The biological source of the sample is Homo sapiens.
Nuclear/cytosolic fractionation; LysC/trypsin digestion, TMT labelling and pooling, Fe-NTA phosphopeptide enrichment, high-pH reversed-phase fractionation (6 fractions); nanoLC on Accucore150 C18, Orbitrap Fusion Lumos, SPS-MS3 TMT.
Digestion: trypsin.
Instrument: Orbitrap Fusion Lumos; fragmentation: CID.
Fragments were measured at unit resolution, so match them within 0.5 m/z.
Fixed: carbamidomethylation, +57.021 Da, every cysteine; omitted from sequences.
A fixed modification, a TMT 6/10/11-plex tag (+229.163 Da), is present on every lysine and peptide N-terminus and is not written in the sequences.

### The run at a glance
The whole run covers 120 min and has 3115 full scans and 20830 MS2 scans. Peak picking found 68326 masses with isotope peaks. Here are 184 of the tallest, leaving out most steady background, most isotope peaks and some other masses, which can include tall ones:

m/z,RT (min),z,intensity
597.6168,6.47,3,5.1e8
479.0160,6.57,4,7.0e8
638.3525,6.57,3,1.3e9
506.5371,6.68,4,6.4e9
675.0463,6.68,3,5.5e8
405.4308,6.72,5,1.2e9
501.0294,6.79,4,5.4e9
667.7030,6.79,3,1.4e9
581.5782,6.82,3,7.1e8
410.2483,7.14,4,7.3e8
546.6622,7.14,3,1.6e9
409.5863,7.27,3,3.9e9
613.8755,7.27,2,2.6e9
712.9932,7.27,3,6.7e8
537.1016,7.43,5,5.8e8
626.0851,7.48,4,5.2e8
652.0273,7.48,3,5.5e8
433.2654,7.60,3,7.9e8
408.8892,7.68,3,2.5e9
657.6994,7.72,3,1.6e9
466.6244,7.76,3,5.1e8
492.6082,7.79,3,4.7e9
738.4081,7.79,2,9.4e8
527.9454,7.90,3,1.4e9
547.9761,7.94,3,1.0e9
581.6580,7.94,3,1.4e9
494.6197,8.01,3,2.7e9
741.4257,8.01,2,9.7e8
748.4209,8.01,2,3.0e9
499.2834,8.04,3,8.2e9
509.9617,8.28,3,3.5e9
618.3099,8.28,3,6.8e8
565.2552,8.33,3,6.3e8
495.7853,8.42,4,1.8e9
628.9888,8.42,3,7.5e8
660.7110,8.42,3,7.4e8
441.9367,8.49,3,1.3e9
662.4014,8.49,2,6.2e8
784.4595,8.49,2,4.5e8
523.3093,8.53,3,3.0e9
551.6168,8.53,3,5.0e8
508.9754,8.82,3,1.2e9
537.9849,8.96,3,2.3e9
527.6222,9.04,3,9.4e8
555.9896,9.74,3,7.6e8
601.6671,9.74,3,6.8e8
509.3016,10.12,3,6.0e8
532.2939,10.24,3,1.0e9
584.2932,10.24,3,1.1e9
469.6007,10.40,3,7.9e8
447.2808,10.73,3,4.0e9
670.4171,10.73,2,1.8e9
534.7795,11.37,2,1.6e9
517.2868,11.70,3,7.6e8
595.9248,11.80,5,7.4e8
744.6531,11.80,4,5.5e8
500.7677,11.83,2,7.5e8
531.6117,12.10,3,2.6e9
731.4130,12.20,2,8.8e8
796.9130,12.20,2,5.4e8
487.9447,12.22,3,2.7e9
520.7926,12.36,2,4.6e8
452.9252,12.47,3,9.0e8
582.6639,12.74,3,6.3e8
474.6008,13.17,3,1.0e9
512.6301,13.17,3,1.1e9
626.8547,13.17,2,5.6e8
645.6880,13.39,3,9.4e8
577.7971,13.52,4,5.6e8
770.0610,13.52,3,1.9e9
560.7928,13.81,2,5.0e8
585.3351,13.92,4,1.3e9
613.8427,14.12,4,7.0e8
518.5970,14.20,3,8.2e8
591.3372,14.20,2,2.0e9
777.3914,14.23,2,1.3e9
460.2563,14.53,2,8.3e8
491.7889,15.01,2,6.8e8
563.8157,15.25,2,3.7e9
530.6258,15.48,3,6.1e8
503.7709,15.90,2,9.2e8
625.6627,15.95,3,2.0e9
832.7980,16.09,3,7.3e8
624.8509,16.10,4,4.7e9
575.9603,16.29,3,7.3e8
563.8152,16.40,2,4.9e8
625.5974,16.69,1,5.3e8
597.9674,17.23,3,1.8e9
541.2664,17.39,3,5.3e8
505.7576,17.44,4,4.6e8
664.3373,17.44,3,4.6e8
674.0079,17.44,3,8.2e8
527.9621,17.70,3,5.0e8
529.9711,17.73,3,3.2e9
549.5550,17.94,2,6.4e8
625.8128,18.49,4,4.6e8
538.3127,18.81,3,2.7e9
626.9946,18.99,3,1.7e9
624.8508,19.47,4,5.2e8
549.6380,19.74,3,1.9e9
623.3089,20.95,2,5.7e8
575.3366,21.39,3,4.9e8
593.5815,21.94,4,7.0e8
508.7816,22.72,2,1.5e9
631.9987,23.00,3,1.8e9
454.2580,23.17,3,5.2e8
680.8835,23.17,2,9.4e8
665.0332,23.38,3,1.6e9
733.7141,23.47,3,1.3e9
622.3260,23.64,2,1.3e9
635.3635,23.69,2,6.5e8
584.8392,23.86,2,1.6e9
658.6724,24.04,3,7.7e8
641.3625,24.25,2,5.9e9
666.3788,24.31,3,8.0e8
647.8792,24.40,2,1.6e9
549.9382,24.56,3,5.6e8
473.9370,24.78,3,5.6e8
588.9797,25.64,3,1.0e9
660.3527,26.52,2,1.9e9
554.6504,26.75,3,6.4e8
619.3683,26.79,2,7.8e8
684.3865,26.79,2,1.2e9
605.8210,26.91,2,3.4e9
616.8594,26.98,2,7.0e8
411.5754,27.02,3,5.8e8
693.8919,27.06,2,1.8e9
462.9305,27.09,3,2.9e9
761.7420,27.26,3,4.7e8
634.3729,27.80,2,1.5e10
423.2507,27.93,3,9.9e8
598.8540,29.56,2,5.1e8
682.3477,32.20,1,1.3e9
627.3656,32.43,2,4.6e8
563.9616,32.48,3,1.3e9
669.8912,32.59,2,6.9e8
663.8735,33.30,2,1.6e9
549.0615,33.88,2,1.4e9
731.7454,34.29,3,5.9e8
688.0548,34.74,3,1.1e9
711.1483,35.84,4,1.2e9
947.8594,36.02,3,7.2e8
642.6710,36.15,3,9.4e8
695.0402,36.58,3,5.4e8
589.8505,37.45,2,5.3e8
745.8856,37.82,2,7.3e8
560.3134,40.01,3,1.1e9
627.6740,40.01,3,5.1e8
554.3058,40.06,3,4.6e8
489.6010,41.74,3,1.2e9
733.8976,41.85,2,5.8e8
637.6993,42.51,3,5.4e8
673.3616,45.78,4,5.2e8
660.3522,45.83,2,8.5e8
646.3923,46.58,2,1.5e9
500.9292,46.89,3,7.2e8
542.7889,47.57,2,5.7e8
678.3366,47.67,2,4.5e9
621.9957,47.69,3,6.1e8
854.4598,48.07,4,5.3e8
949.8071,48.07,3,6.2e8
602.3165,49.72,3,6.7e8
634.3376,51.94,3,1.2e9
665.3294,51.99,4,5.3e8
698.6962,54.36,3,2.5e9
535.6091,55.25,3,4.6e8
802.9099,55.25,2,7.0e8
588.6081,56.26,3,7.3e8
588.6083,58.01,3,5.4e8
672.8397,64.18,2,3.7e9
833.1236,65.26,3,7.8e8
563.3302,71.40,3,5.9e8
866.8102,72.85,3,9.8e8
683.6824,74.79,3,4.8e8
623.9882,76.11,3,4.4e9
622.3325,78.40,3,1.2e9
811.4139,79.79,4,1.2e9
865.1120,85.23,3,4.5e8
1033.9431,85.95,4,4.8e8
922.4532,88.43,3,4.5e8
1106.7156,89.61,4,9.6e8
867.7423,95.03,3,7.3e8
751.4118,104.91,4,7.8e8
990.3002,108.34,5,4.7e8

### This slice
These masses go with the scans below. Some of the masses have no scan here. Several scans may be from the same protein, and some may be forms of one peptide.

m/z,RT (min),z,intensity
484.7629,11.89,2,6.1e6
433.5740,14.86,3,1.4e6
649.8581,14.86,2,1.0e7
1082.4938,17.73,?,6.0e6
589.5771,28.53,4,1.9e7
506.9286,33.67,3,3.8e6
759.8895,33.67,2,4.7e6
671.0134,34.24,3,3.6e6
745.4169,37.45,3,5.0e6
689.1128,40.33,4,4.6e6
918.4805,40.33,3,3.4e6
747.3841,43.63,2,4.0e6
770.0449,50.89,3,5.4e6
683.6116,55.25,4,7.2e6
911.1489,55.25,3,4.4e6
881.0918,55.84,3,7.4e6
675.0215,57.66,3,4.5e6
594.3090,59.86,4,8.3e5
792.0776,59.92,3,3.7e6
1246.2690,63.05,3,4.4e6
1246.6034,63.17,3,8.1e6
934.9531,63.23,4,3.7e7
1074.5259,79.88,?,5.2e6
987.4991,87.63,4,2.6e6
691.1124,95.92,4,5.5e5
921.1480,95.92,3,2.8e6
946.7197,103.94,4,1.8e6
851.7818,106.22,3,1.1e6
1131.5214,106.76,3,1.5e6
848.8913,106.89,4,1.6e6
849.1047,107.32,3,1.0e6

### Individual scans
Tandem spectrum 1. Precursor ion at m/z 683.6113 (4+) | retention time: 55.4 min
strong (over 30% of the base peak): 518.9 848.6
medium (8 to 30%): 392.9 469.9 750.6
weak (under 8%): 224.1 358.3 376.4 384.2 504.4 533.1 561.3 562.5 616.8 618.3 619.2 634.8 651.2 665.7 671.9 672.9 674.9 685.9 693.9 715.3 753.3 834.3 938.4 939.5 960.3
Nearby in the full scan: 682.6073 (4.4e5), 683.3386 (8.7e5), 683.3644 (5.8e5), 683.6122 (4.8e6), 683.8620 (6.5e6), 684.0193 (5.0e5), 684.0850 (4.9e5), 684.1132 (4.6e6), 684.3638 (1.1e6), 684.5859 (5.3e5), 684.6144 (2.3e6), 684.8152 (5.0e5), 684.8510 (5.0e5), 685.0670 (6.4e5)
Rank 1: PLGAAPQAEHQGLPVPGS(ph)PGGQK
Conf.: 0.99
From: Centrosomal protein of 170 kDa protein B (CEP170B, Q9Y4F5)
What each peak is: 376.4 -> y1 | 561.3 -> y3 | 618.3 -> y4 | 518.9 -> y8++ | 750.6 -> b13++ | 848.6 -> b15++ | 392.9 -> y6-H3PO4++ | 469.9 -> y8-H3PO4++ | 960.3 -> b18-H3PO4++ | 619.2 -> y4 13C

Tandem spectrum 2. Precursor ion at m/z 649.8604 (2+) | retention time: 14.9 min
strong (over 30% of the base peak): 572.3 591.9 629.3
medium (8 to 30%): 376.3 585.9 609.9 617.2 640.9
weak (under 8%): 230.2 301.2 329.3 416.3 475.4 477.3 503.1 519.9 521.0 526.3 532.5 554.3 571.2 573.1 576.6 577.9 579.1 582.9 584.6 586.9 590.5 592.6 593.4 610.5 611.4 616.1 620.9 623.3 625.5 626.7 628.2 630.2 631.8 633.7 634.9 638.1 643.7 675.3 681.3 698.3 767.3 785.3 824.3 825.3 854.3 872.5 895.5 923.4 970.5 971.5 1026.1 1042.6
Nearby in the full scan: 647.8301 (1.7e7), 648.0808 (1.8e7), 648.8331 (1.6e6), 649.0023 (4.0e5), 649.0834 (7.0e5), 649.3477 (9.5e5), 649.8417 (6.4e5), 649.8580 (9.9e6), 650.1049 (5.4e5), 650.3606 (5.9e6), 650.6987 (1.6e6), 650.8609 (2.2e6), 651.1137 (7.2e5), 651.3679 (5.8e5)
Rank 1: VSSS(ph)PGVK
Conf.: 0.95
From: ETS-related transcription factor Elf-1 (ELF1, P32519)
What each peak is: 376.3 -> y1 | 629.3 -> y4 | 329.3 -> b1 | 416.3 -> b2 | 767.3 -> b5 | 923.4 -> b7 | 611.4 -> y4-H2O | 872.5 -> y7-H3PO4 | 572.3 -> b4-H3PO4 | 825.3 -> b7-H3PO4 | 640.9 -> precursor-H2O++ | 573.1 -> b4-H3PO4 13C | 630.2 -> y4 13C

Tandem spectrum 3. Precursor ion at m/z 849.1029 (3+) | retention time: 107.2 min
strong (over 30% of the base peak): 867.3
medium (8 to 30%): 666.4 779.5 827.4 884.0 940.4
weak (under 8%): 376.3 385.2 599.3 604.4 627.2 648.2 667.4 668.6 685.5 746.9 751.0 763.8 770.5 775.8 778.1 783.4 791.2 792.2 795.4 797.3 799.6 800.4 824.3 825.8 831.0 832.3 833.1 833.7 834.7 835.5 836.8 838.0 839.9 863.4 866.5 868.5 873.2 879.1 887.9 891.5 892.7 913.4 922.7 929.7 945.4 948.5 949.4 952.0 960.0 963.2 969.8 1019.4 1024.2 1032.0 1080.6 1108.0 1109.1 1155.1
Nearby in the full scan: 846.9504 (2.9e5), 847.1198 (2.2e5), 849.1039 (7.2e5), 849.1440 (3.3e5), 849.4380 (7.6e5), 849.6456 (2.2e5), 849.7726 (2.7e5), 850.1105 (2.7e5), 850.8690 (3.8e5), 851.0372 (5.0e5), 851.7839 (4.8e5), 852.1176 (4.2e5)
Rank 1: VAAQSPPS(ph)PAS(ph)AEALLPALPLR
Conf.: 0.50
Other contenders: VAAQS(ph)PPS(ph)PASAEALLPALPLR (0.25); VAAQS(ph)PPSPAS(ph)AEALLPALPLR (0.25)
The peaks do not settle the modification site.
From: Centrosomal protein of 170 kDa protein B (CEP170B, Q9Y4F5)
What each peak is under the best match: 385.2 -> y3 | 666.4 -> y6 | 779.5 -> y7 | 892.7 -> y8 | 599.3 -> b4 | 783.4 -> b6 | 827.4 -> b14++ | 884.0 -> b15++ | 833.1 -> y16-H3PO4++ | 891.5 -> b16-H3PO4++ | 940.4 -> b16++ or b17-H3PO4++ | 667.4 -> y6 13C

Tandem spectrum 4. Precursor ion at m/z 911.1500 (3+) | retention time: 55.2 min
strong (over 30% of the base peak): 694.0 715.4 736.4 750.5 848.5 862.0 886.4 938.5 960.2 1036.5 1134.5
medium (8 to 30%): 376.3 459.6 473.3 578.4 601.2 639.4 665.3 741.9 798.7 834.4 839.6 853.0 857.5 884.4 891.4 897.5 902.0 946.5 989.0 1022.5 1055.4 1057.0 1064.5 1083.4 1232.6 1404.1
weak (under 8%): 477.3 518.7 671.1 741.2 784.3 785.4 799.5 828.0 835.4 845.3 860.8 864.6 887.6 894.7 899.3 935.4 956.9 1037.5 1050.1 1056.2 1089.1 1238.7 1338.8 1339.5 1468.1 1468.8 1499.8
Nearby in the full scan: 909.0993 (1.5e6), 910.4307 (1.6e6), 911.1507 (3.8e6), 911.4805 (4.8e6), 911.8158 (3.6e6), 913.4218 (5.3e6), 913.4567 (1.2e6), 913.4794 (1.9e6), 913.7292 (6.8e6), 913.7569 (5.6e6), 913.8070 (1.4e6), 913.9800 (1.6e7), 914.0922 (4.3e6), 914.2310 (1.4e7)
Same neutral mass as scan 1, at another charge and at about the same time. Shared peaks include scan 1's b13++, b15++, y1 and y8++.
Rank 1: PLGAAPQAEHQGLPVPGS(ph)PGGQK
Conf.: 0.99
From: Centrosomal protein of 170 kDa protein B (CEP170B, Q9Y4F5)
What each peak is: 376.3 -> y1 | 715.4 -> y5 | 1036.5 -> y8 | 518.7 -> y8++ | 1232.6 -> y10 | 834.4 -> y14++ | 639.4 -> b5 | 736.4 -> b6 | 864.6 -> b7 | 935.4 -> b8 | 1064.5 -> b9 | 665.3 -> b11++ | 694.0 -> b12++ | 1499.8 -> b13 | 750.5 -> b13++ | 798.7 -> b14++ | 848.5 -> b15++ | 897.5 -> b16++ | 784.3 -> y6-H3PO4 | 938.5 -> y8-H3PO4 | 1134.5 -> y10-H3PO4 | 839.6 -> b15-H2O++ | 960.2 -> b18-H3PO4++ | 741.9 -> b13-NH3++ or b13-H2O++

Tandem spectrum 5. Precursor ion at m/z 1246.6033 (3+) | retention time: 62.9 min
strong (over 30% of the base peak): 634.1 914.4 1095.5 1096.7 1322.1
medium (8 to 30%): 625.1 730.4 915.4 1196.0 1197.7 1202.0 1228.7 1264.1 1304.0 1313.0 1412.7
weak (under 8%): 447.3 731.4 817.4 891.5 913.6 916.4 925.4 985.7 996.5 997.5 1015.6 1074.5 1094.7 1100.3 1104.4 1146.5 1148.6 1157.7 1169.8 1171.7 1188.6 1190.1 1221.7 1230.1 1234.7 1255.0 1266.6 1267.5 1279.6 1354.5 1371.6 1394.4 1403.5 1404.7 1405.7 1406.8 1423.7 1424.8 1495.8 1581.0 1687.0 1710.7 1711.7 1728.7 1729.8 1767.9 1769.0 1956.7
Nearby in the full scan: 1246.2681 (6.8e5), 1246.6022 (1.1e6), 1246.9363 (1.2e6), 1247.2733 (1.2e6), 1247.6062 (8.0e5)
Rank 1: AYLGYQAVPSGSSGSLSTSSSSS(ph)PPGTPSPADAK with an M+1 precursor
Conf.: 0.40
Other contenders: AYLGYQAVPSGSSGSLSTSS(ph)SSSPPGTPSPADAK with an M+1 precursor (0.10); AYLGYQAVPSGSSGSLSTS(ph)SSSSPPGTPSPADAK with an M+1 precursor (0.10); AYLGYQAVPSGSSGSLSTSSS(ph)SSPPGTPSPADAK with an M+1 precursor (0.10)
The peaks do not settle the modification site.
From: CCAAT/enhancer-binding protein beta (CEBPB, P17676), if the peptide is right
What each peak is under the best match: 447.3 -> y2 | 730.4 -> y5 | 817.4 -> y6 | 914.4 -> y7 | 1015.6 -> y8 | 1266.6 -> y11 | 634.1 -> y11++ | 891.5 -> y16++ | 1157.7 -> y22++ | 1371.6 -> y27++ | 925.4 -> b6 | 996.5 -> b7 | 1095.5 -> b8 | 1279.6 -> b10 | 1423.7 -> b12 | 1767.9 -> b16 | 1264.1 -> y25-H2O++ | 731.4 -> y5 13C | 915.4 -> y7 13C | 1096.7 -> b8 13C | 1267.5 -> y11 13C | 1424.8 -> b12 13C

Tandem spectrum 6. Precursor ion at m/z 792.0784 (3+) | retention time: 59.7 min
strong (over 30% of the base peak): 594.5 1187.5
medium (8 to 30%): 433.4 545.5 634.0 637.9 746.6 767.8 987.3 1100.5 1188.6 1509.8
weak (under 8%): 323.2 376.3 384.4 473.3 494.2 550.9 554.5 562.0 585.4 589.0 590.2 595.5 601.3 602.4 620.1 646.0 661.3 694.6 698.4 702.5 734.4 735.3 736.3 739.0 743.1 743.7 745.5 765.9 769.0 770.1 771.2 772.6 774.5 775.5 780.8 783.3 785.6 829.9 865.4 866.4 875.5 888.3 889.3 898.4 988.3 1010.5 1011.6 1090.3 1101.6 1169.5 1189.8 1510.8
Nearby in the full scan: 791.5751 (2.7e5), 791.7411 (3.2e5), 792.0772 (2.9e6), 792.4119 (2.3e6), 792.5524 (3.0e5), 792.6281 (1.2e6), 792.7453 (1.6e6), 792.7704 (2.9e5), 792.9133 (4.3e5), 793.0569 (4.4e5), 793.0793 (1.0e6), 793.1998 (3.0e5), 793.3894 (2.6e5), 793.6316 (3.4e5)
Rank 1: EQQSWVISPPQPS(ph)PQK
Conf.: 0.95
From: Calmodulin-regulated spectrin-associated protein 2 (CAMSAP2, Q08AD1)
What each peak is: 376.3 -> y1 | 601.3 -> y3 | 865.4 -> y5 | 433.4 -> y5++ | 637.9 -> y9++ | 743.7 -> y11++ | 888.3 -> b5 | 987.3 -> b6 | 1100.5 -> b7 | 1509.8 -> b11 | 589.0 -> y9-H3PO4++ | 634.0 -> b9-H2O++ | 746.6 -> b11-H2O++ | 545.5 -> y8-H3PO4++ or y7++ | 594.5 -> y8++ or b8++ | 1187.5 -> y8 or b8 | 866.4 -> y5 13C | 988.3 -> b6 13C | 1101.6 -> b7 13C | 1510.8 -> b11 13C

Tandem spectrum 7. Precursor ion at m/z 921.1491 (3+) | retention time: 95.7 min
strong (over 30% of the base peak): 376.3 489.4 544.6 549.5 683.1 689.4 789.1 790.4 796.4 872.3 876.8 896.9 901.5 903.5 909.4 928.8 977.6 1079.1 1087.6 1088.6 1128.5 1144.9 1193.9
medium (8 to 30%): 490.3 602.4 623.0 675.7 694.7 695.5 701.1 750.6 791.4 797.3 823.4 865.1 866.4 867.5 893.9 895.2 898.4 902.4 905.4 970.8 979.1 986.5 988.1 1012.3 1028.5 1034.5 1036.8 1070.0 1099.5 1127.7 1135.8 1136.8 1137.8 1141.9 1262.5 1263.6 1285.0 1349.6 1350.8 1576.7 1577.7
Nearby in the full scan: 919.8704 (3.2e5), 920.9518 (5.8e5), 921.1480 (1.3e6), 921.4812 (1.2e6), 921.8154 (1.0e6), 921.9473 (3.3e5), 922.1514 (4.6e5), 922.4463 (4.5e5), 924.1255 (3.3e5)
Rank 1: QEPVITDSYSGST(ph)PSITSLIK
Conf.: 0.40
Other contenders: QEPVITDSYSGS(ph)TPSITSLIK (0.35); QEPVITDSYS(ph)GSTPSITSLIK (0.15)
The peaks do not settle the modification site.
From: DmX-like protein 1 (DMXL1, Q9Y485)
What each peak is under the best match: 376.3 -> y1 | 489.4 -> y2 | 602.4 -> y3 | 689.4 -> y4 | 790.4 -> y5 | 903.5 -> y6 | 1087.6 -> y8 | 750.6 -> y12++ | 796.4 -> b5 | 1012.3 -> b7 | 1099.5 -> b8 | 1262.5 -> b9 | 1349.6 -> b10 | 675.7 -> b10++ | 986.5 -> b16++ | 1036.8 -> b17++ | 1193.9 -> b20++ | 866.4 -> y14-H2O++ | 1576.7 -> b13-H3PO4 | 789.1 -> b13-H3PO4++ | 977.6 -> b16-H2O++ | 988.1 -> b17-H3PO4++ | 490.3 -> y2 13C | 791.4 -> y5 13C | 797.3 -> b5 13C | 1088.6 -> y8 13C | 1350.8 -> b10 13C | 1577.7 -> b13-H3PO4 13C

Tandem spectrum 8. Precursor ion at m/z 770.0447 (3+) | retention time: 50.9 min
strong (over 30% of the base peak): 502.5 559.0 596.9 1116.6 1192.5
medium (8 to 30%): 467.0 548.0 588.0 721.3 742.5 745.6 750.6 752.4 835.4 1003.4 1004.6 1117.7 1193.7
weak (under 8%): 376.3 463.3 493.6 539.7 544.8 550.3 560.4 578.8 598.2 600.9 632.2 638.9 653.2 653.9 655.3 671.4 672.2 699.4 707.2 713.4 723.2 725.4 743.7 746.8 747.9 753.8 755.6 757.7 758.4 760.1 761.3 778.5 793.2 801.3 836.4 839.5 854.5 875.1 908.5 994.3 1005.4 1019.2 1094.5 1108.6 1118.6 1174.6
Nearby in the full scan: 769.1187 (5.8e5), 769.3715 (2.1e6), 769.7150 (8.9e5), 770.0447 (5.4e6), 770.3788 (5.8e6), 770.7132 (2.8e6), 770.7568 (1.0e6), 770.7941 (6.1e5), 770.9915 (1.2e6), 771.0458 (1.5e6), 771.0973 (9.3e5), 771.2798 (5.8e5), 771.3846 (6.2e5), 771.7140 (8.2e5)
Rank 1: FSDQAGPAIPTSNS(ph)YSK
Conf.: 0.45
Other contenders: FSDQAGPAIPTS(ph)NSYSK (0.30); FSDQAGPAIPTSNSYS(ph)K (0.10); FSDQAGPAIPTSNSY(ph)SK (0.05)
The peaks do not settle the modification site.
From: Isoform 13 of Serine/threonine-protein kinase MARK2 (MARK2, Q7KZI7-13)
What each peak is under the best match: 376.3 -> y1 | 463.3 -> y2 | 1192.5 -> y8 | 596.9 -> y8++ | 801.3 -> y13++ | 778.5 -> b5 | 835.4 -> b6 | 467.0 -> b7++ | 1003.4 -> b8 | 502.5 -> b8++ | 1116.6 -> b9 | 559.0 -> b9++ | 758.4 -> b13++ | 1094.5 -> y8-H3PO4 | 1174.6 -> y8-H2O | 548.0 -> y8-H3PO4++ | 588.0 -> y8-H2O++ | 752.4 -> y13-H3PO4++ | 836.4 -> b6 13C | 1117.7 -> b9 13C

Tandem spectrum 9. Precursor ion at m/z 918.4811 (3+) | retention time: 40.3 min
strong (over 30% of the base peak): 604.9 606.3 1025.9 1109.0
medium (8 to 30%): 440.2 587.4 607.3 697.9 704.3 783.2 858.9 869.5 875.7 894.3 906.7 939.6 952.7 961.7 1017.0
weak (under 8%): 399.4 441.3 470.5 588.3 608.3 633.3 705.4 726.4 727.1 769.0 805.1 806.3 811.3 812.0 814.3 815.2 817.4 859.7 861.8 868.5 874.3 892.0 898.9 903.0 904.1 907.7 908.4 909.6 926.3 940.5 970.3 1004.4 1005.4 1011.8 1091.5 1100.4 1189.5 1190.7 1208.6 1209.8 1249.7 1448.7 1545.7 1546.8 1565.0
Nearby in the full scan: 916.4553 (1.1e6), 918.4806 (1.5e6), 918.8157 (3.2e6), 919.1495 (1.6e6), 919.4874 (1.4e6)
Rank 1: KPLAAPGDGEGLGQTAQPS(ph)PPAR
Conf.: 0.99
From: Centrosomal protein of 170 kDa protein B (CEP170B, Q9Y4F5)
What each peak is: 440.2 -> y4 | 607.3 -> y5 | 704.3 -> y6 | 1004.4 -> y9 | 1189.5 -> y11 | 1545.7 -> y15 | 587.4 -> b1 | 399.4 -> b3++ | 868.5 -> b4 | 939.6 -> b5 | 1208.6 -> b8 | 604.9 -> b8++ | 633.3 -> b9++ | 697.9 -> b10++ | 726.4 -> b11++ | 1565.0 -> b12 | 783.2 -> b12++ | 875.7 -> b14++ | 961.7 -> b16++ | 1025.9 -> b17++ | 606.3 -> y6-H3PO4 | 814.3 -> y7-H2O | 1091.5 -> y11-H3PO4 | 858.9 -> y18-H3PO4++ | 894.3 -> y19-H3PO4++ | 952.7 -> b16-H2O++ | 1109.0 -> b19-H3PO4++ | 1017.0 -> b17-H2O++ or b17-NH3++ | 441.3 -> y4 13C | 588.3 -> b1 13C | 608.3 -> y5 13C | 705.4 -> y6 13C | 940.5 -> b5 13C | 1209.8 -> b8 13C | 1546.8 -> y15 13C

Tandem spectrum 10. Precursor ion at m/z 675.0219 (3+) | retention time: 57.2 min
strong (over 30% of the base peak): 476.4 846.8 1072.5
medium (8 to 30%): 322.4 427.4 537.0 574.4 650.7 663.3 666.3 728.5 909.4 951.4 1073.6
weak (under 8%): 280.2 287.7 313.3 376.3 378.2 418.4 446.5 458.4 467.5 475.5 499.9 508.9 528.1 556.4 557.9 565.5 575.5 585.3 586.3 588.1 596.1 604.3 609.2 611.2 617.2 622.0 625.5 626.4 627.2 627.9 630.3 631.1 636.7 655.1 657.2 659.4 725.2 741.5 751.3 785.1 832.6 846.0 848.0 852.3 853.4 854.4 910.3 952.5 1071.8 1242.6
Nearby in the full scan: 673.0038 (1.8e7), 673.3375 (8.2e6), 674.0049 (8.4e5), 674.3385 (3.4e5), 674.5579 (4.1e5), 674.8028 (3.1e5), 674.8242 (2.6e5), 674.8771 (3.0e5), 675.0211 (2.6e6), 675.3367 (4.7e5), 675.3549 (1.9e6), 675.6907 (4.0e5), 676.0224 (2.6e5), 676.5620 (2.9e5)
Rank 1: GSTIYTGYPLS(ph)PTK
Conf.: 0.99
From: Homeodomain-interacting protein kinase 1 (HIPK1, Q86Z02)
What each peak is: 376.3 -> y1 | 574.4 -> y3 | 741.5 -> y4 | 951.4 -> y6 | 476.4 -> y6++ | 557.9 -> y7++ | 586.3 -> y8++ | 751.3 -> b5 | 852.3 -> b6 | 909.4 -> b7 | 1072.5 -> b8 | 537.0 -> b8++ | 585.3 -> b9++ | 556.4 -> y3-H2O | 322.4 -> y4-H3PO4++ | 853.4 -> y6-H3PO4 | 427.4 -> y6-H3PO4++ | 575.5 -> y3 13C | 910.3 -> b7 13C | 952.5 -> y6 13C | 1073.6 -> b8 13C

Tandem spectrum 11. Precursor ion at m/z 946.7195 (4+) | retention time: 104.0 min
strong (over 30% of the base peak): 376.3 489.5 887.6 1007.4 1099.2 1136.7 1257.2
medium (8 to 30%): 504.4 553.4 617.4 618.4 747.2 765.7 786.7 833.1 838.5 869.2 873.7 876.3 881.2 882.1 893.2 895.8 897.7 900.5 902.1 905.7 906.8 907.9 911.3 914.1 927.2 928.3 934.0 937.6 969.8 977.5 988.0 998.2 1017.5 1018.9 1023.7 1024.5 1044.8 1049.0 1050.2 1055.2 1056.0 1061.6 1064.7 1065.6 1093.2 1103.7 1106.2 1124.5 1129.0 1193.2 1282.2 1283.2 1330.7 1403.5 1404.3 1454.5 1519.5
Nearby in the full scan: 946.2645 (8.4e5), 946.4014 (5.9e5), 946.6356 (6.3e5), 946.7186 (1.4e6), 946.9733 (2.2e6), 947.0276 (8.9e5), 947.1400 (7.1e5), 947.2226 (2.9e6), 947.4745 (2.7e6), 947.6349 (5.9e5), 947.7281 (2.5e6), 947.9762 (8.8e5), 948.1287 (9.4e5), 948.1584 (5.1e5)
Rank 1: KEFLEPDS(ph)WETLDQQQFFTEEELK
Conf.: 0.90
Other contenders: KEFLEPDSWET(ph)LDQQQFFTEEELK (0.05)
The peaks do not settle the modification site.
From: Nucleobindin-2 (NUCB2, P80303)
What each peak is under the best match: 376.3 -> y1 | 489.5 -> y2 | 618.4 -> y3 | 876.3 -> y5 | 977.5 -> y6 | 1124.5 -> y7 | 553.4 -> b5++ | 900.5 -> b10++ | 1007.4 -> b12++ | 1129.0 -> b14++ | 1193.2 -> b15++ | 1257.2 -> b16++ | 1330.7 -> b17++ | 1404.3 -> b18++ | 1519.5 -> b20++ | 902.1 -> b11-H3PO4++

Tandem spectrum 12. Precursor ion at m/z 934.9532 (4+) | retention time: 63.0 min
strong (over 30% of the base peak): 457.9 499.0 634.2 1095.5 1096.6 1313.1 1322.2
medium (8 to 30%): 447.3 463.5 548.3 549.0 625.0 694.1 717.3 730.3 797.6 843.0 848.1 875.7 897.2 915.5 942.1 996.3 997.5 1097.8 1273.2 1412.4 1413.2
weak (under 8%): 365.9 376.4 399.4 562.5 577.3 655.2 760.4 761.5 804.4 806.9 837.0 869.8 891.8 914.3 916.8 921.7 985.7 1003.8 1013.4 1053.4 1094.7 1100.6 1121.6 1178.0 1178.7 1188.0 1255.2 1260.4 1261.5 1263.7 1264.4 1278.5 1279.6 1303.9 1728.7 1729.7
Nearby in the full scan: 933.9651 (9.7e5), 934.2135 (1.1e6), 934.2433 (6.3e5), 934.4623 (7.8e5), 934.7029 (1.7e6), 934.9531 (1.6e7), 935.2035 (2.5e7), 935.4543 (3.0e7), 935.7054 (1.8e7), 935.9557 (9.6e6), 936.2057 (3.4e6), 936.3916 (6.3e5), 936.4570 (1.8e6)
Rank 1: AYLGYQAVPSGSSGSLSTSSSSS(ph)PPGTPSPADAK
Conf.: 0.85
Other contenders: AYLGYQAVPSGSSGSLSTSSSS(ph)SPPGTPSPADAK (0.05)
The peaks do not settle the modification site.
From: CCAAT/enhancer-binding protein beta (CEBPB, P17676)
What each peak is under the best match: 447.3 -> y2 | 730.3 -> y5 | 365.9 -> y5++ | 457.9 -> y7++ | 717.3 -> y12++ | 804.4 -> y14++ | 848.1 -> y15++ | 942.1 -> y17++ | 1273.2 -> y25++ | 577.3 -> b3 | 499.0 -> b7++ | 1095.5 -> b8 | 548.3 -> b8++ | 1412.4 -> b27++ | 997.5 -> y8-H2O | 634.2 -> b4 or y11++ | 1096.6 -> b8 13C

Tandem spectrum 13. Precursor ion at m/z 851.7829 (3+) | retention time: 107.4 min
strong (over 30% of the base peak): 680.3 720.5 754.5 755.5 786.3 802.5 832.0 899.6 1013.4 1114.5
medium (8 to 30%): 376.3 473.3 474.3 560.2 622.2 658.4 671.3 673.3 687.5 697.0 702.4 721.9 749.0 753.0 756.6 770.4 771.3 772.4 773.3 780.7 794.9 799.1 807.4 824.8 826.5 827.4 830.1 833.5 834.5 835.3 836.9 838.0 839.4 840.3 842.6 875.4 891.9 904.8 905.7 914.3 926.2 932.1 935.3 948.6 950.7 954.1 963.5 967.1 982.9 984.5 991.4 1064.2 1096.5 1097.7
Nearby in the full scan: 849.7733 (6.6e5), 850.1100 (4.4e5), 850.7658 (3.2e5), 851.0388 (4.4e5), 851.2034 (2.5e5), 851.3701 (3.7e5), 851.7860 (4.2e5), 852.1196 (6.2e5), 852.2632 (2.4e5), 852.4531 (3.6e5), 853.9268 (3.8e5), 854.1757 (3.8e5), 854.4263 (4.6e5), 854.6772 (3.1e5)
Rank 1: FPPEITVTPPT(ph)PT(ph)LLSPK
Conf.: 0.80
Other contenders: FPPEITVT(ph)PPT(ph)PTLLSPK (0.15)
The peaks do not settle the modification site.
From: Calcineurin-binding protein cabin-1 (CABIN1, Q9Y6J0)
What each peak is under the best match: 376.3 -> y1 | 473.3 -> y2 | 560.2 -> y3 | 673.3 -> y4 | 786.3 -> y5 | 720.5 -> y10++ | 914.3 -> b6 | 1013.4 -> b7 | 1114.5 -> b8 | 1096.5 -> b8-H2O | 891.9 -> b14-H3PO4++ | 948.6 -> b15-H3PO4++

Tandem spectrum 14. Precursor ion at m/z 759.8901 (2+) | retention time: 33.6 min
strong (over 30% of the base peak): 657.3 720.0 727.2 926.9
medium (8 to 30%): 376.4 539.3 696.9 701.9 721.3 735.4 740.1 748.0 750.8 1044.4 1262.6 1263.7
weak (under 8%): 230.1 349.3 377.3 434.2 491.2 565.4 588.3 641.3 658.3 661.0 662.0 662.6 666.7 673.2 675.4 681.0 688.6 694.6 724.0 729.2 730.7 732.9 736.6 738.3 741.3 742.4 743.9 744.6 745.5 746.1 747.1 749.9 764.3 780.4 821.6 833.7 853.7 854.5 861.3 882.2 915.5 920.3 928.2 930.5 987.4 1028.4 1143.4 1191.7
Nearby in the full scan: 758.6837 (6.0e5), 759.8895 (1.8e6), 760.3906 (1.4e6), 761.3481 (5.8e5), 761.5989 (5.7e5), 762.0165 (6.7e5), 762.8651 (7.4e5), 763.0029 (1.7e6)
Rank 1: FGGPS(ph)PQYK
Conf.: 0.99
From: Ubiquitin carboxyl-terminal hydrolase 54 (USP54, Q70EL1)
What each peak is: 376.4 -> y1 | 539.3 -> y2 | 1028.4 -> y6 | 434.2 -> b2 | 491.2 -> b3 | 588.3 -> b4 | 833.7 -> y5-H3PO4 | 930.5 -> y6-H3PO4 | 1044.4 -> y8-H3PO4 | 657.3 -> b5-H3PO4 | 349.3 -> a1 | 750.8 -> precursor-H2O++ | 658.3 -> b5-H3PO4 13C

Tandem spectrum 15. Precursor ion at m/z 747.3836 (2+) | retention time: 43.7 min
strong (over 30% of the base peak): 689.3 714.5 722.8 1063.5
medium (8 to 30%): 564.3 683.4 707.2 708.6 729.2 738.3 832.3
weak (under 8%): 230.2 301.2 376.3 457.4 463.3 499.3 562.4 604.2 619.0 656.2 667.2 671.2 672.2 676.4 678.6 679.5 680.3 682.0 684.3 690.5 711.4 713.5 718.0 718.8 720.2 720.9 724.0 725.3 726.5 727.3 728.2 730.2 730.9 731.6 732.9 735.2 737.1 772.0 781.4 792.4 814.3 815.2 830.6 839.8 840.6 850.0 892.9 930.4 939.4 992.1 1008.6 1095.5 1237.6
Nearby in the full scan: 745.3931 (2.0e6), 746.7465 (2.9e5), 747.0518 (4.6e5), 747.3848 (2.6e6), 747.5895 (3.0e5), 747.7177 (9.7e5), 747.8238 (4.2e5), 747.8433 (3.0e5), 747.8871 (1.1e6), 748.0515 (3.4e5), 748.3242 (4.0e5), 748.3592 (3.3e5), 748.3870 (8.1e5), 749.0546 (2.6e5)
Rank 1: ASS(ph)FLDTSK
Conf.: 0.60
Other contenders: AS(ph)SFLDTSK (0.30)
The peaks do not settle the modification site.
From: DmX-like protein 1 (DMXL1, Q9Y485)
What each peak is under the best match: 376.3 -> y1 | 463.3 -> y2 | 564.3 -> y3 | 679.5 -> y4 | 792.4 -> y5 | 939.4 -> y6 | 301.2 -> b1 | 930.4 -> b6 | 1008.6 -> y7-H3PO4 | 1095.5 -> y8-H3PO4 | 457.4 -> b3-H3PO4 | 604.2 -> b4-H3PO4 | 832.3 -> b6-H3PO4 | 738.3 -> precursor-H2O++

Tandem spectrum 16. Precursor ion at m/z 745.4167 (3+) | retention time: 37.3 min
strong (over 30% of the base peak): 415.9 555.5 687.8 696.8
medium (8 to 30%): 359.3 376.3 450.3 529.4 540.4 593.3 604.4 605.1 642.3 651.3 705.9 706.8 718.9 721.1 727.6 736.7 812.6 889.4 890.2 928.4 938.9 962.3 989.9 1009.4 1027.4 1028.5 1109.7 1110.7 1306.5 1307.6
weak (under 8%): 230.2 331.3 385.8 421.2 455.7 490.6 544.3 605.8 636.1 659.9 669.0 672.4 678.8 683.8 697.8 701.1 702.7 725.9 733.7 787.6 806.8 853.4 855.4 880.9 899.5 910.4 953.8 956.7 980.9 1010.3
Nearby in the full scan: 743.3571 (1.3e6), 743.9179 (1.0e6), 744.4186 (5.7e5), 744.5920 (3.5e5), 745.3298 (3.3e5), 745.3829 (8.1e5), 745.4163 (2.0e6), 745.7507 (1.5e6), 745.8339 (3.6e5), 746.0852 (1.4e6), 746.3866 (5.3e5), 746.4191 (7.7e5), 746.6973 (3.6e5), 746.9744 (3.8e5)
Rank 1: EPGEQASVPLS(ph)PKK
Conf.: 0.99
From: Huntingtin (HTT, P42858)
What each peak is: 376.3 -> y1 | 733.7 -> y2 | 415.9 -> y3++ | 604.4 -> y6++ | 890.2 -> y12++ | 938.9 -> y13++ | 642.3 -> b4 | 928.4 -> b7 | 1027.4 -> b8 | 899.5 -> y4-H3PO4 | 450.3 -> y4-H3PO4++ | 1109.7 -> y6-H3PO4 | 555.5 -> y6-H3PO4++ | 683.8 -> y9-H3PO4++ | 910.4 -> b7-H2O | 455.7 -> b7-H2O++ | 1009.4 -> b8-H2O | 331.3 -> a1 | 359.3 -> b1 or y1-NH3 | 812.6 -> y11-H3PO4++ or y3-H2O | 1306.5 -> b11-H3PO4 or y7 | 1010.3 -> b8-H2O 13C | 1028.5 -> b8 13C

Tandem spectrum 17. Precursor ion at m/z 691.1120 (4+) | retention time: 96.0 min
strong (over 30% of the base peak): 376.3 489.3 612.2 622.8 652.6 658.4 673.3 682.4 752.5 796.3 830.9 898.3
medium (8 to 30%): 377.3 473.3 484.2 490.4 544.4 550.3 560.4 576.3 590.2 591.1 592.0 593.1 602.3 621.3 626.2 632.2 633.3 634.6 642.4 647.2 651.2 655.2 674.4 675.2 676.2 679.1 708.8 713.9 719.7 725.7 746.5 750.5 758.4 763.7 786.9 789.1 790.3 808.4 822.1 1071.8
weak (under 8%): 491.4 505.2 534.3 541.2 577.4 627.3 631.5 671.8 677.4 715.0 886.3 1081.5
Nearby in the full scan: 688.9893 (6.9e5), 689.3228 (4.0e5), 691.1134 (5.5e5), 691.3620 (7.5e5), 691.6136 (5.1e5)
Rank 1: QEPVITDSYSGST(ph)PSITSLIK
Conf.: 0.25
Other contenders: QEPVITDSYSGS(ph)TPSITSLIK (0.15); QEPVITDS(ph)YSGSTPSITSLIK (0.15); QEPVIT(ph)DSYSGSTPSITSLIK (0.15)
The peaks do not settle the modification site.
From: DmX-like protein 1 (DMXL1, Q9Y485), if the peptide is right
What each peak is under the best match: 376.3 -> y1 | 489.3 -> y2 | 602.3 -> y3 | 544.4 -> y8++ | 750.5 -> y12++ | 796.3 -> b5 | 675.2 -> b10++ | 886.3 -> b14++ | 1081.5 -> b8-H2O | 789.1 -> b13-H3PO4++ | 377.3 -> y1 13C | 490.4 -> y2 13C

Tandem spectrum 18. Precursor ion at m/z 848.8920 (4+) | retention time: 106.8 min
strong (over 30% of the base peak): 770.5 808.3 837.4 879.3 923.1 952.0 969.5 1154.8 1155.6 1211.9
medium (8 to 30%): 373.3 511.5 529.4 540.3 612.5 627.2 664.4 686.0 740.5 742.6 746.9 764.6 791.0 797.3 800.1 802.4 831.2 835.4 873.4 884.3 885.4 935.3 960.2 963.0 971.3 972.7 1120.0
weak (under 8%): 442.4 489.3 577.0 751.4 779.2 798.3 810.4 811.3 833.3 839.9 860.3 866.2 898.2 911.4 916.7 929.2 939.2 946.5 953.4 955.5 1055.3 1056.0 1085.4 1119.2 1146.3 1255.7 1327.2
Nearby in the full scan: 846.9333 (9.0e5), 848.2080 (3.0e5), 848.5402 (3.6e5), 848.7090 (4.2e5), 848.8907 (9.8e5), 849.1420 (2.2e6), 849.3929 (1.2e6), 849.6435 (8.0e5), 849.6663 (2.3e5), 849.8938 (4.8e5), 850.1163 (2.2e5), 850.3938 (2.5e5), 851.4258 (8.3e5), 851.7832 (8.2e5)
Rank 1: SSLFPFEDAFLDDSHGDQALSSGLSS(ph)PTR
Conf.: 0.90
From: Isoform 2 of Cytoplasmic polyadenylation element-binding protein 3 (CPEB3, Q8NE35-2)
What each peak is: 373.3 -> y3 | 540.3 -> y4 | 627.2 -> y5 | 797.3 -> y7 | 884.3 -> y8 | 971.3 -> y9 | 1155.6 -> y11 | 955.5 -> y18++ | 1085.4 -> y20++ | 664.4 -> b4 | 612.5 -> b9++ | 686.0 -> b10++ | 800.1 -> b12++ | 969.5 -> b15++ | 1154.8 -> b19++ | 1211.9 -> b20++ | 1327.2 -> b23++ | 442.4 -> y4-H3PO4 | 779.2 -> y7-H2O | 873.4 -> y9-H3PO4 | 953.4 -> y9-H2O | 946.5 -> y18-H2O++ | 963.0 -> y19-H3PO4++ | 489.3 -> a3 | 529.4 -> y11-H3PO4++ or y5-H3PO4 | 798.3 -> y7 13C | 885.4 -> y8 13C

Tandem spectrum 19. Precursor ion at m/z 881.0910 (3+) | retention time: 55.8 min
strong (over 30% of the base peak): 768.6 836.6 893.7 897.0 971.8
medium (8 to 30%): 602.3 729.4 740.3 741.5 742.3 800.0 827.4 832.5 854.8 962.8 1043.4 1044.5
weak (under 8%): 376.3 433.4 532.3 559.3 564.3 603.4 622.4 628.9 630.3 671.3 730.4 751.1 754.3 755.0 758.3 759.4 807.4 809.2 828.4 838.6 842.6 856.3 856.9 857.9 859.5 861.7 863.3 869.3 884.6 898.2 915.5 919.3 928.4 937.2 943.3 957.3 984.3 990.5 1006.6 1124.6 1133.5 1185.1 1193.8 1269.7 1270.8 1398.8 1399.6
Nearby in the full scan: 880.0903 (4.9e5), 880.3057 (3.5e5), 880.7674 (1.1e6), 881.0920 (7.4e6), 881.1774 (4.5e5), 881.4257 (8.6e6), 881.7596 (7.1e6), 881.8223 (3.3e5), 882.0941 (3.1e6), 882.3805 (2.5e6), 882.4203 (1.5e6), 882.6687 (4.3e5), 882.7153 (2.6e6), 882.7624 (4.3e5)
Rank 1: LSEAVWQPEEHYSSS(ph)PEK
Conf.: 0.95
From: DmX-like protein 1 (DMXL1, Q9Y485)
What each peak is: 376.3 -> y1 | 602.3 -> y3 | 856.3 -> y5 | 943.3 -> y6 | 800.0 -> y11++ | 1006.6 -> y14++ | 559.3 -> b3 | 630.3 -> b4 | 729.4 -> b5 | 915.5 -> b6 | 1043.4 -> b7 | 1269.7 -> b9 | 1398.8 -> b10 | 768.6 -> b11++ | 893.7 -> b13++ | 1133.5 -> b17++ | 671.3 -> y4-H3PO4 | 758.3 -> y5-H3PO4 | 854.8 -> y12-H2O++ | 971.8 -> b15-H3PO4++ | 603.4 -> y3 13C | 730.4 -> b5 13C | 1044.5 -> b7 13C | 1399.6 -> b10 13C

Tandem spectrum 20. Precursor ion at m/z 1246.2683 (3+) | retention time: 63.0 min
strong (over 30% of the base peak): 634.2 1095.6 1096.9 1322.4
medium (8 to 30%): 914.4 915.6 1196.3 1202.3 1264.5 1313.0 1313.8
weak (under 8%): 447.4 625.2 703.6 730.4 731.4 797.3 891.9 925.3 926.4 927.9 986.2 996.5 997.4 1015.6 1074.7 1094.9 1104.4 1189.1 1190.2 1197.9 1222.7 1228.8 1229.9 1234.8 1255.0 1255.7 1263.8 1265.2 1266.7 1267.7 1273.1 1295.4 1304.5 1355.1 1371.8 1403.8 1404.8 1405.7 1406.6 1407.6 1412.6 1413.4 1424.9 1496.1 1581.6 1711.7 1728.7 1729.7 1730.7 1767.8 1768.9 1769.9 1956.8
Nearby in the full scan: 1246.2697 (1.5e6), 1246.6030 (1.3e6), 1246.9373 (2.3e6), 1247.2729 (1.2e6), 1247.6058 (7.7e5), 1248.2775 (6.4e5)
Same neutral mass as scan 12, at another charge and at about the same time. Shared peaks include scan 12's b8, y2 and y5.
Rank 1: AYLGYQAVPSGSSGSLSTSSSSS(ph)PPGTPSPADAK
Conf.: 0.50
Other contenders: AYLGYQAVPSGSSGSLSTSSSS(ph)SPPGTPSPADAK (0.10); AYLGYQAVPSGSSGSLSTSS(ph)SSSPPGTPSPADAK (0.05); AYLGYQAVPSGSSGSLSTSSS(ph)SSPPGTPSPADAK (0.05)
The peaks do not settle the modification site.
From: CCAAT/enhancer-binding protein beta (CEBPB, P17676), if the peptide is right
What each peak is under the best match: 447.4 -> y2 | 730.4 -> y5 | 914.4 -> y7 | 1015.6 -> y8 | 1266.7 -> y11 | 797.3 -> b5 | 996.5 -> b7 | 1095.6 -> b8 | 1767.8 -> b16 | 927.9 -> b17++ | 1322.4 -> y27-H3PO4++ | 1405.7 -> b12-H2O | 634.2 -> y11++ or b4 | 1264.5 -> y25-NH3++ or y25-H2O++ | 731.4 -> y5 13C

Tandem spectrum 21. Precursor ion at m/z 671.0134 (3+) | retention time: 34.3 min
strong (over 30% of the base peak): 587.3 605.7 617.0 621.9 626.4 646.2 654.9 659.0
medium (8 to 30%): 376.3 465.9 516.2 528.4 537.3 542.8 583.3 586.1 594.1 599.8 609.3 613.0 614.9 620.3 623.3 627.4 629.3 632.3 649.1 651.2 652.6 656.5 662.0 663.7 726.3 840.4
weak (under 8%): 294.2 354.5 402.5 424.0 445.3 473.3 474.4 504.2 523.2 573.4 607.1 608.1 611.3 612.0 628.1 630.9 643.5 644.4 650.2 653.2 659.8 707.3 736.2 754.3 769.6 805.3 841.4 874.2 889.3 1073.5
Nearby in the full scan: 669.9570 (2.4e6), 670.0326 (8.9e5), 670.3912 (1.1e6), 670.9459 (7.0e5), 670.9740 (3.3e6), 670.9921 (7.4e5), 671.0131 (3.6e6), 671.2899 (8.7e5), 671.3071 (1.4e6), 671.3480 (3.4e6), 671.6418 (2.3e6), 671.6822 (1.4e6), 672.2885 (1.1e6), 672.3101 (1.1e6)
Rank 1: VNPSVNPSIS(ph)PAHGVAR
Conf.: 0.95
From: Nuclear receptor coactivator 1 (NCOA1, Q15788)
What each peak is: 707.3 -> y7 | 643.5 -> y12++ | 726.3 -> b5 | 840.4 -> b6 | 445.3 -> y9-H3PO4++ | 1073.5 -> y11-H3PO4 | 523.2 -> b3-NH3 | 609.3 -> b4-H2O | 652.6 -> b11-H3PO4++ | 841.4 -> b6 13C

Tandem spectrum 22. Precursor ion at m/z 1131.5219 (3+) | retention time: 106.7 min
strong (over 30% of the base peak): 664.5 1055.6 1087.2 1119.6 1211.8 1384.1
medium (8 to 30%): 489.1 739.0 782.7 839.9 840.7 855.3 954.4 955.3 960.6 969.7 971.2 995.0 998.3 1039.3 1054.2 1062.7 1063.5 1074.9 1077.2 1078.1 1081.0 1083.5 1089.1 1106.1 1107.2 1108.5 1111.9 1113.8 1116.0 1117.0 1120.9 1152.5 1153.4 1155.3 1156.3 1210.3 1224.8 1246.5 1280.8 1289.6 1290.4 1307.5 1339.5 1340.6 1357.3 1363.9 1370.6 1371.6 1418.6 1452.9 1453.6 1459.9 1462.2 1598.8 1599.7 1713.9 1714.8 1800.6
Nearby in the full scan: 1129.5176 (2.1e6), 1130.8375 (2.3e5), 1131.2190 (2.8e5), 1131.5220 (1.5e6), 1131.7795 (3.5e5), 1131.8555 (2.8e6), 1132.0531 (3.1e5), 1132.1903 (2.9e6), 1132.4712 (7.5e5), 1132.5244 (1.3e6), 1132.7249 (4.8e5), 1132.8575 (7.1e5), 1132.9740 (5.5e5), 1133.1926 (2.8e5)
Rank 1: SSLFPFEDAFLDDSHGDQALSSGLSS(ph)PTR
Conf.: 0.40
Other contenders: SSLFPFEDAFLDDSHGDQALSS(ph)GLSSPTR (0.20); SSLFPFEDAFLDDSHGDQALS(ph)SGLSSPTR (0.15); SSLFPFEDAFLDDSHGDQALSSGLS(ph)SPTR (0.10)
The peaks do not settle the modification site.
From: Isoform 2 of Cytoplasmic polyadenylation element-binding protein 3 (CPEB3, Q8NE35-2)
What each peak is under the best match: 971.2 -> y9 | 1155.3 -> y11 | 840.7 -> y16++ | 955.3 -> y18++ | 1120.9 -> y21++ | 664.5 -> b4 | 1152.5 -> b8 | 1370.6 -> b10 | 1598.8 -> b12 | 1713.9 -> b13 | 1800.6 -> b14 | 969.7 -> b15++ | 998.3 -> b16++ | 1055.6 -> b17++ | 1119.6 -> b18++ | 1211.8 -> b20++ | 1384.1 -> b24++ | 1289.6 -> b22-H2O++ | 489.1 -> a3 | 1153.4 -> b8 13C | 1156.3 -> y11 13C

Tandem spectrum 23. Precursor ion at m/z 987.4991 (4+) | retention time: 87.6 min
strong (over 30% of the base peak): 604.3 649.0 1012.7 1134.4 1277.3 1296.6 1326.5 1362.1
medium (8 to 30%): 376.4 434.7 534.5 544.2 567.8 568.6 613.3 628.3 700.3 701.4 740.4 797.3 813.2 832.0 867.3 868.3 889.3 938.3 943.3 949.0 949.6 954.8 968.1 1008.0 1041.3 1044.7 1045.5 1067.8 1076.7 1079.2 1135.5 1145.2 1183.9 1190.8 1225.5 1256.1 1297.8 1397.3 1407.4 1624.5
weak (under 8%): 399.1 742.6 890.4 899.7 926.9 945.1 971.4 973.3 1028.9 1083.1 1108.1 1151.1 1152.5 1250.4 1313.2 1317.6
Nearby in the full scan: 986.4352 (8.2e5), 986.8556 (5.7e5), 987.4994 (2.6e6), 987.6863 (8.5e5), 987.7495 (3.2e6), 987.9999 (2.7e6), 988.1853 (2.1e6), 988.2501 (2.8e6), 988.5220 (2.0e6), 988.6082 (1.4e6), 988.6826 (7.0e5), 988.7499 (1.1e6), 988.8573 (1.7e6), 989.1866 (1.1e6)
Rank 1: AGDAPVGAQASAAPTSVDGAPTSLGS(ph)PGLPAVSEQFK
Conf.: 0.40
Other contenders: AGDAPVGAQASAAPTS(ph)VDGAPTSLGSPGLPAVSEQFK (0.20); AGDAPVGAQASAAPTSVDGAPTS(ph)LGSPGLPAVSEQFK (0.15); AGDAPVGAQASAAPT(ph)SVDGAPTSLGSPGLPAVSEQFK (0.05)
The peaks do not settle the modification site.
From: Sal-like protein 3 (SALL3, Q9BXA9), if the peptide is right
What each peak is under the best match: 376.4 -> y1 | 867.3 -> y5 | 1134.4 -> y8 | 567.8 -> y8++ | 701.4 -> y11++ | 813.2 -> y13++ | 1012.7 -> y17++ | 1076.7 -> y19++ | 1183.9 -> y21++ | 1326.5 -> y24++ | 1362.1 -> y25++ | 1397.3 -> y26++ | 544.2 -> b4 | 740.4 -> b6 | 797.3 -> b7 | 399.1 -> b7++ | 1225.5 -> b12 | 1296.6 -> b13 | 649.0 -> b13++ | 926.9 -> b19++ | 1407.4 -> b29++ | 889.3 -> b18-H2O++ | 1152.5 -> b24-H2O++ | 434.7 -> b8++ or y5++ | 613.3 -> a5 or b12++ | 1277.3 -> y23++ or y24-H3PO4++ | 1135.5 -> y8 13C

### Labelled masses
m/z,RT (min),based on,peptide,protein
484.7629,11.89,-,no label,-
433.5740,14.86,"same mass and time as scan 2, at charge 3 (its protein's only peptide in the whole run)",VSSS(ph)PGVK,ELF1 (rests on one peptide)
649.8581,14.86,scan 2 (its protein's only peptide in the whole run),VSSS(ph)PGVK,ELF1 (rests on one peptide)
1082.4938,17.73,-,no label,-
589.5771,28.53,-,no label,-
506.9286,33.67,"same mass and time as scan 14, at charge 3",FGGPS(ph)PQYK,USP54
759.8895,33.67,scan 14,FGGPS(ph)PQYK,USP54
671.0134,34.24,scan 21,VNPSVNPSIS(ph)PAHGVAR,NCOA1
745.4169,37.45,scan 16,EPGEQASVPLS(ph)PKK,HTT
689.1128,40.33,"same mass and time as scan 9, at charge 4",KPLAAPGDGEGLGQTAQPS(ph)PPAR,CEP170B
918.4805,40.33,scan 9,KPLAAPGDGEGLGQTAQPS(ph)PPAR,CEP170B
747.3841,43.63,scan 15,ASS(ph)FLDTSK (site uncertain),DMXL1
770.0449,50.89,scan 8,FSDQAGPAIPTSNS(ph)YSK (site uncertain),MARK2
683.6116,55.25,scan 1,PLGAAPQAEHQGLPVPGS(ph)PGGQK,CEP170B
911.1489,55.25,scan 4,PLGAAPQAEHQGLPVPGS(ph)PGGQK,CEP170B
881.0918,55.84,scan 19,LSEAVWQPEEHYSSS(ph)PEK,DMXL1
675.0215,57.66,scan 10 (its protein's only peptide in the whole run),GSTIYTGYPLS(ph)PTK,HIPK1 (rests on one peptide)
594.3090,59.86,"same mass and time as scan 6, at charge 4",EQQSWVISPPQPS(ph)PQK,CAMSAP2
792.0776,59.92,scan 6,EQQSWVISPPQPS(ph)PQK,CAMSAP2
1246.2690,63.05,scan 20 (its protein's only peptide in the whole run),AYLGYQAVPSGSSGSLSTSSSSS(ph)PPGTPSPADAK (uncertain),"CEBPB, if the peptide is right (rests on one peptide)"
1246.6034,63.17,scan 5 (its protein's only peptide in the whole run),AYLGYQAVPSGSSGSLSTSSSSS(ph)PPGTPSPADAK with an M+1 precursor (only a guess),"CEBPB, if the peptide is right (rests on one peptide)"
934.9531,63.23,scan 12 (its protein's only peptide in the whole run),AYLGYQAVPSGSSGSLSTSSSSS(ph)PPGTPSPADAK (site uncertain),CEBPB (rests on one peptide)
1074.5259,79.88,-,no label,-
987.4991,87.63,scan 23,AGDAPVGAQASAAPTSVDGAPTSLGS(ph)PGLPAVSEQFK (only a guess),"SALL3, if the peptide is right"
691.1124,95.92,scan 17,QEPVITDSYSGST(ph)PSITSLIK (only a guess),"DMXL1, if the peptide is right"
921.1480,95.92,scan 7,QEPVITDSYSGST(ph)PSITSLIK (site uncertain),DMXL1
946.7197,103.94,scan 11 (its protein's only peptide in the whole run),KEFLEPDS(ph)WETLDQQQFFTEEELK (site uncertain),NUCB2 (rests on one peptide)
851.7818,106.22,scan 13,FPPEITVTPPT(ph)PT(ph)LLSPK (site uncertain),CABIN1
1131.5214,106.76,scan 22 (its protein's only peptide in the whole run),SSLFPFEDAFLDDSHGDQALSSGLSS(ph)PTR (site uncertain),CPEB3 (rests on one peptide)
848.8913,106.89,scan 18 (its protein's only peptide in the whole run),SSLFPFEDAFLDDSHGDQALSSGLSS(ph)PTR,CPEB3 (rests on one peptide)
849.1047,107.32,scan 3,VAAQSPPS(ph)PAS(ph)AEALLPALPLR (site uncertain),CEP170B

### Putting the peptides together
- Scans 1, 3, 4 and 9: 3 peptides of Centrosomal protein of 170 kDa protein B (CEP170B, Q9Y4F5). These scans cover residues 638-660, 811-833 and 1541-1562 of its 1589 residues.
- Scans 7, 15 and 19: 3 peptides of DmX-like protein 1 (DMXL1, Q9Y485). These scans cover residues 904-921, 1247-1267 and 1894-1902 of its 3027 residues. Scan 17 may belong here too.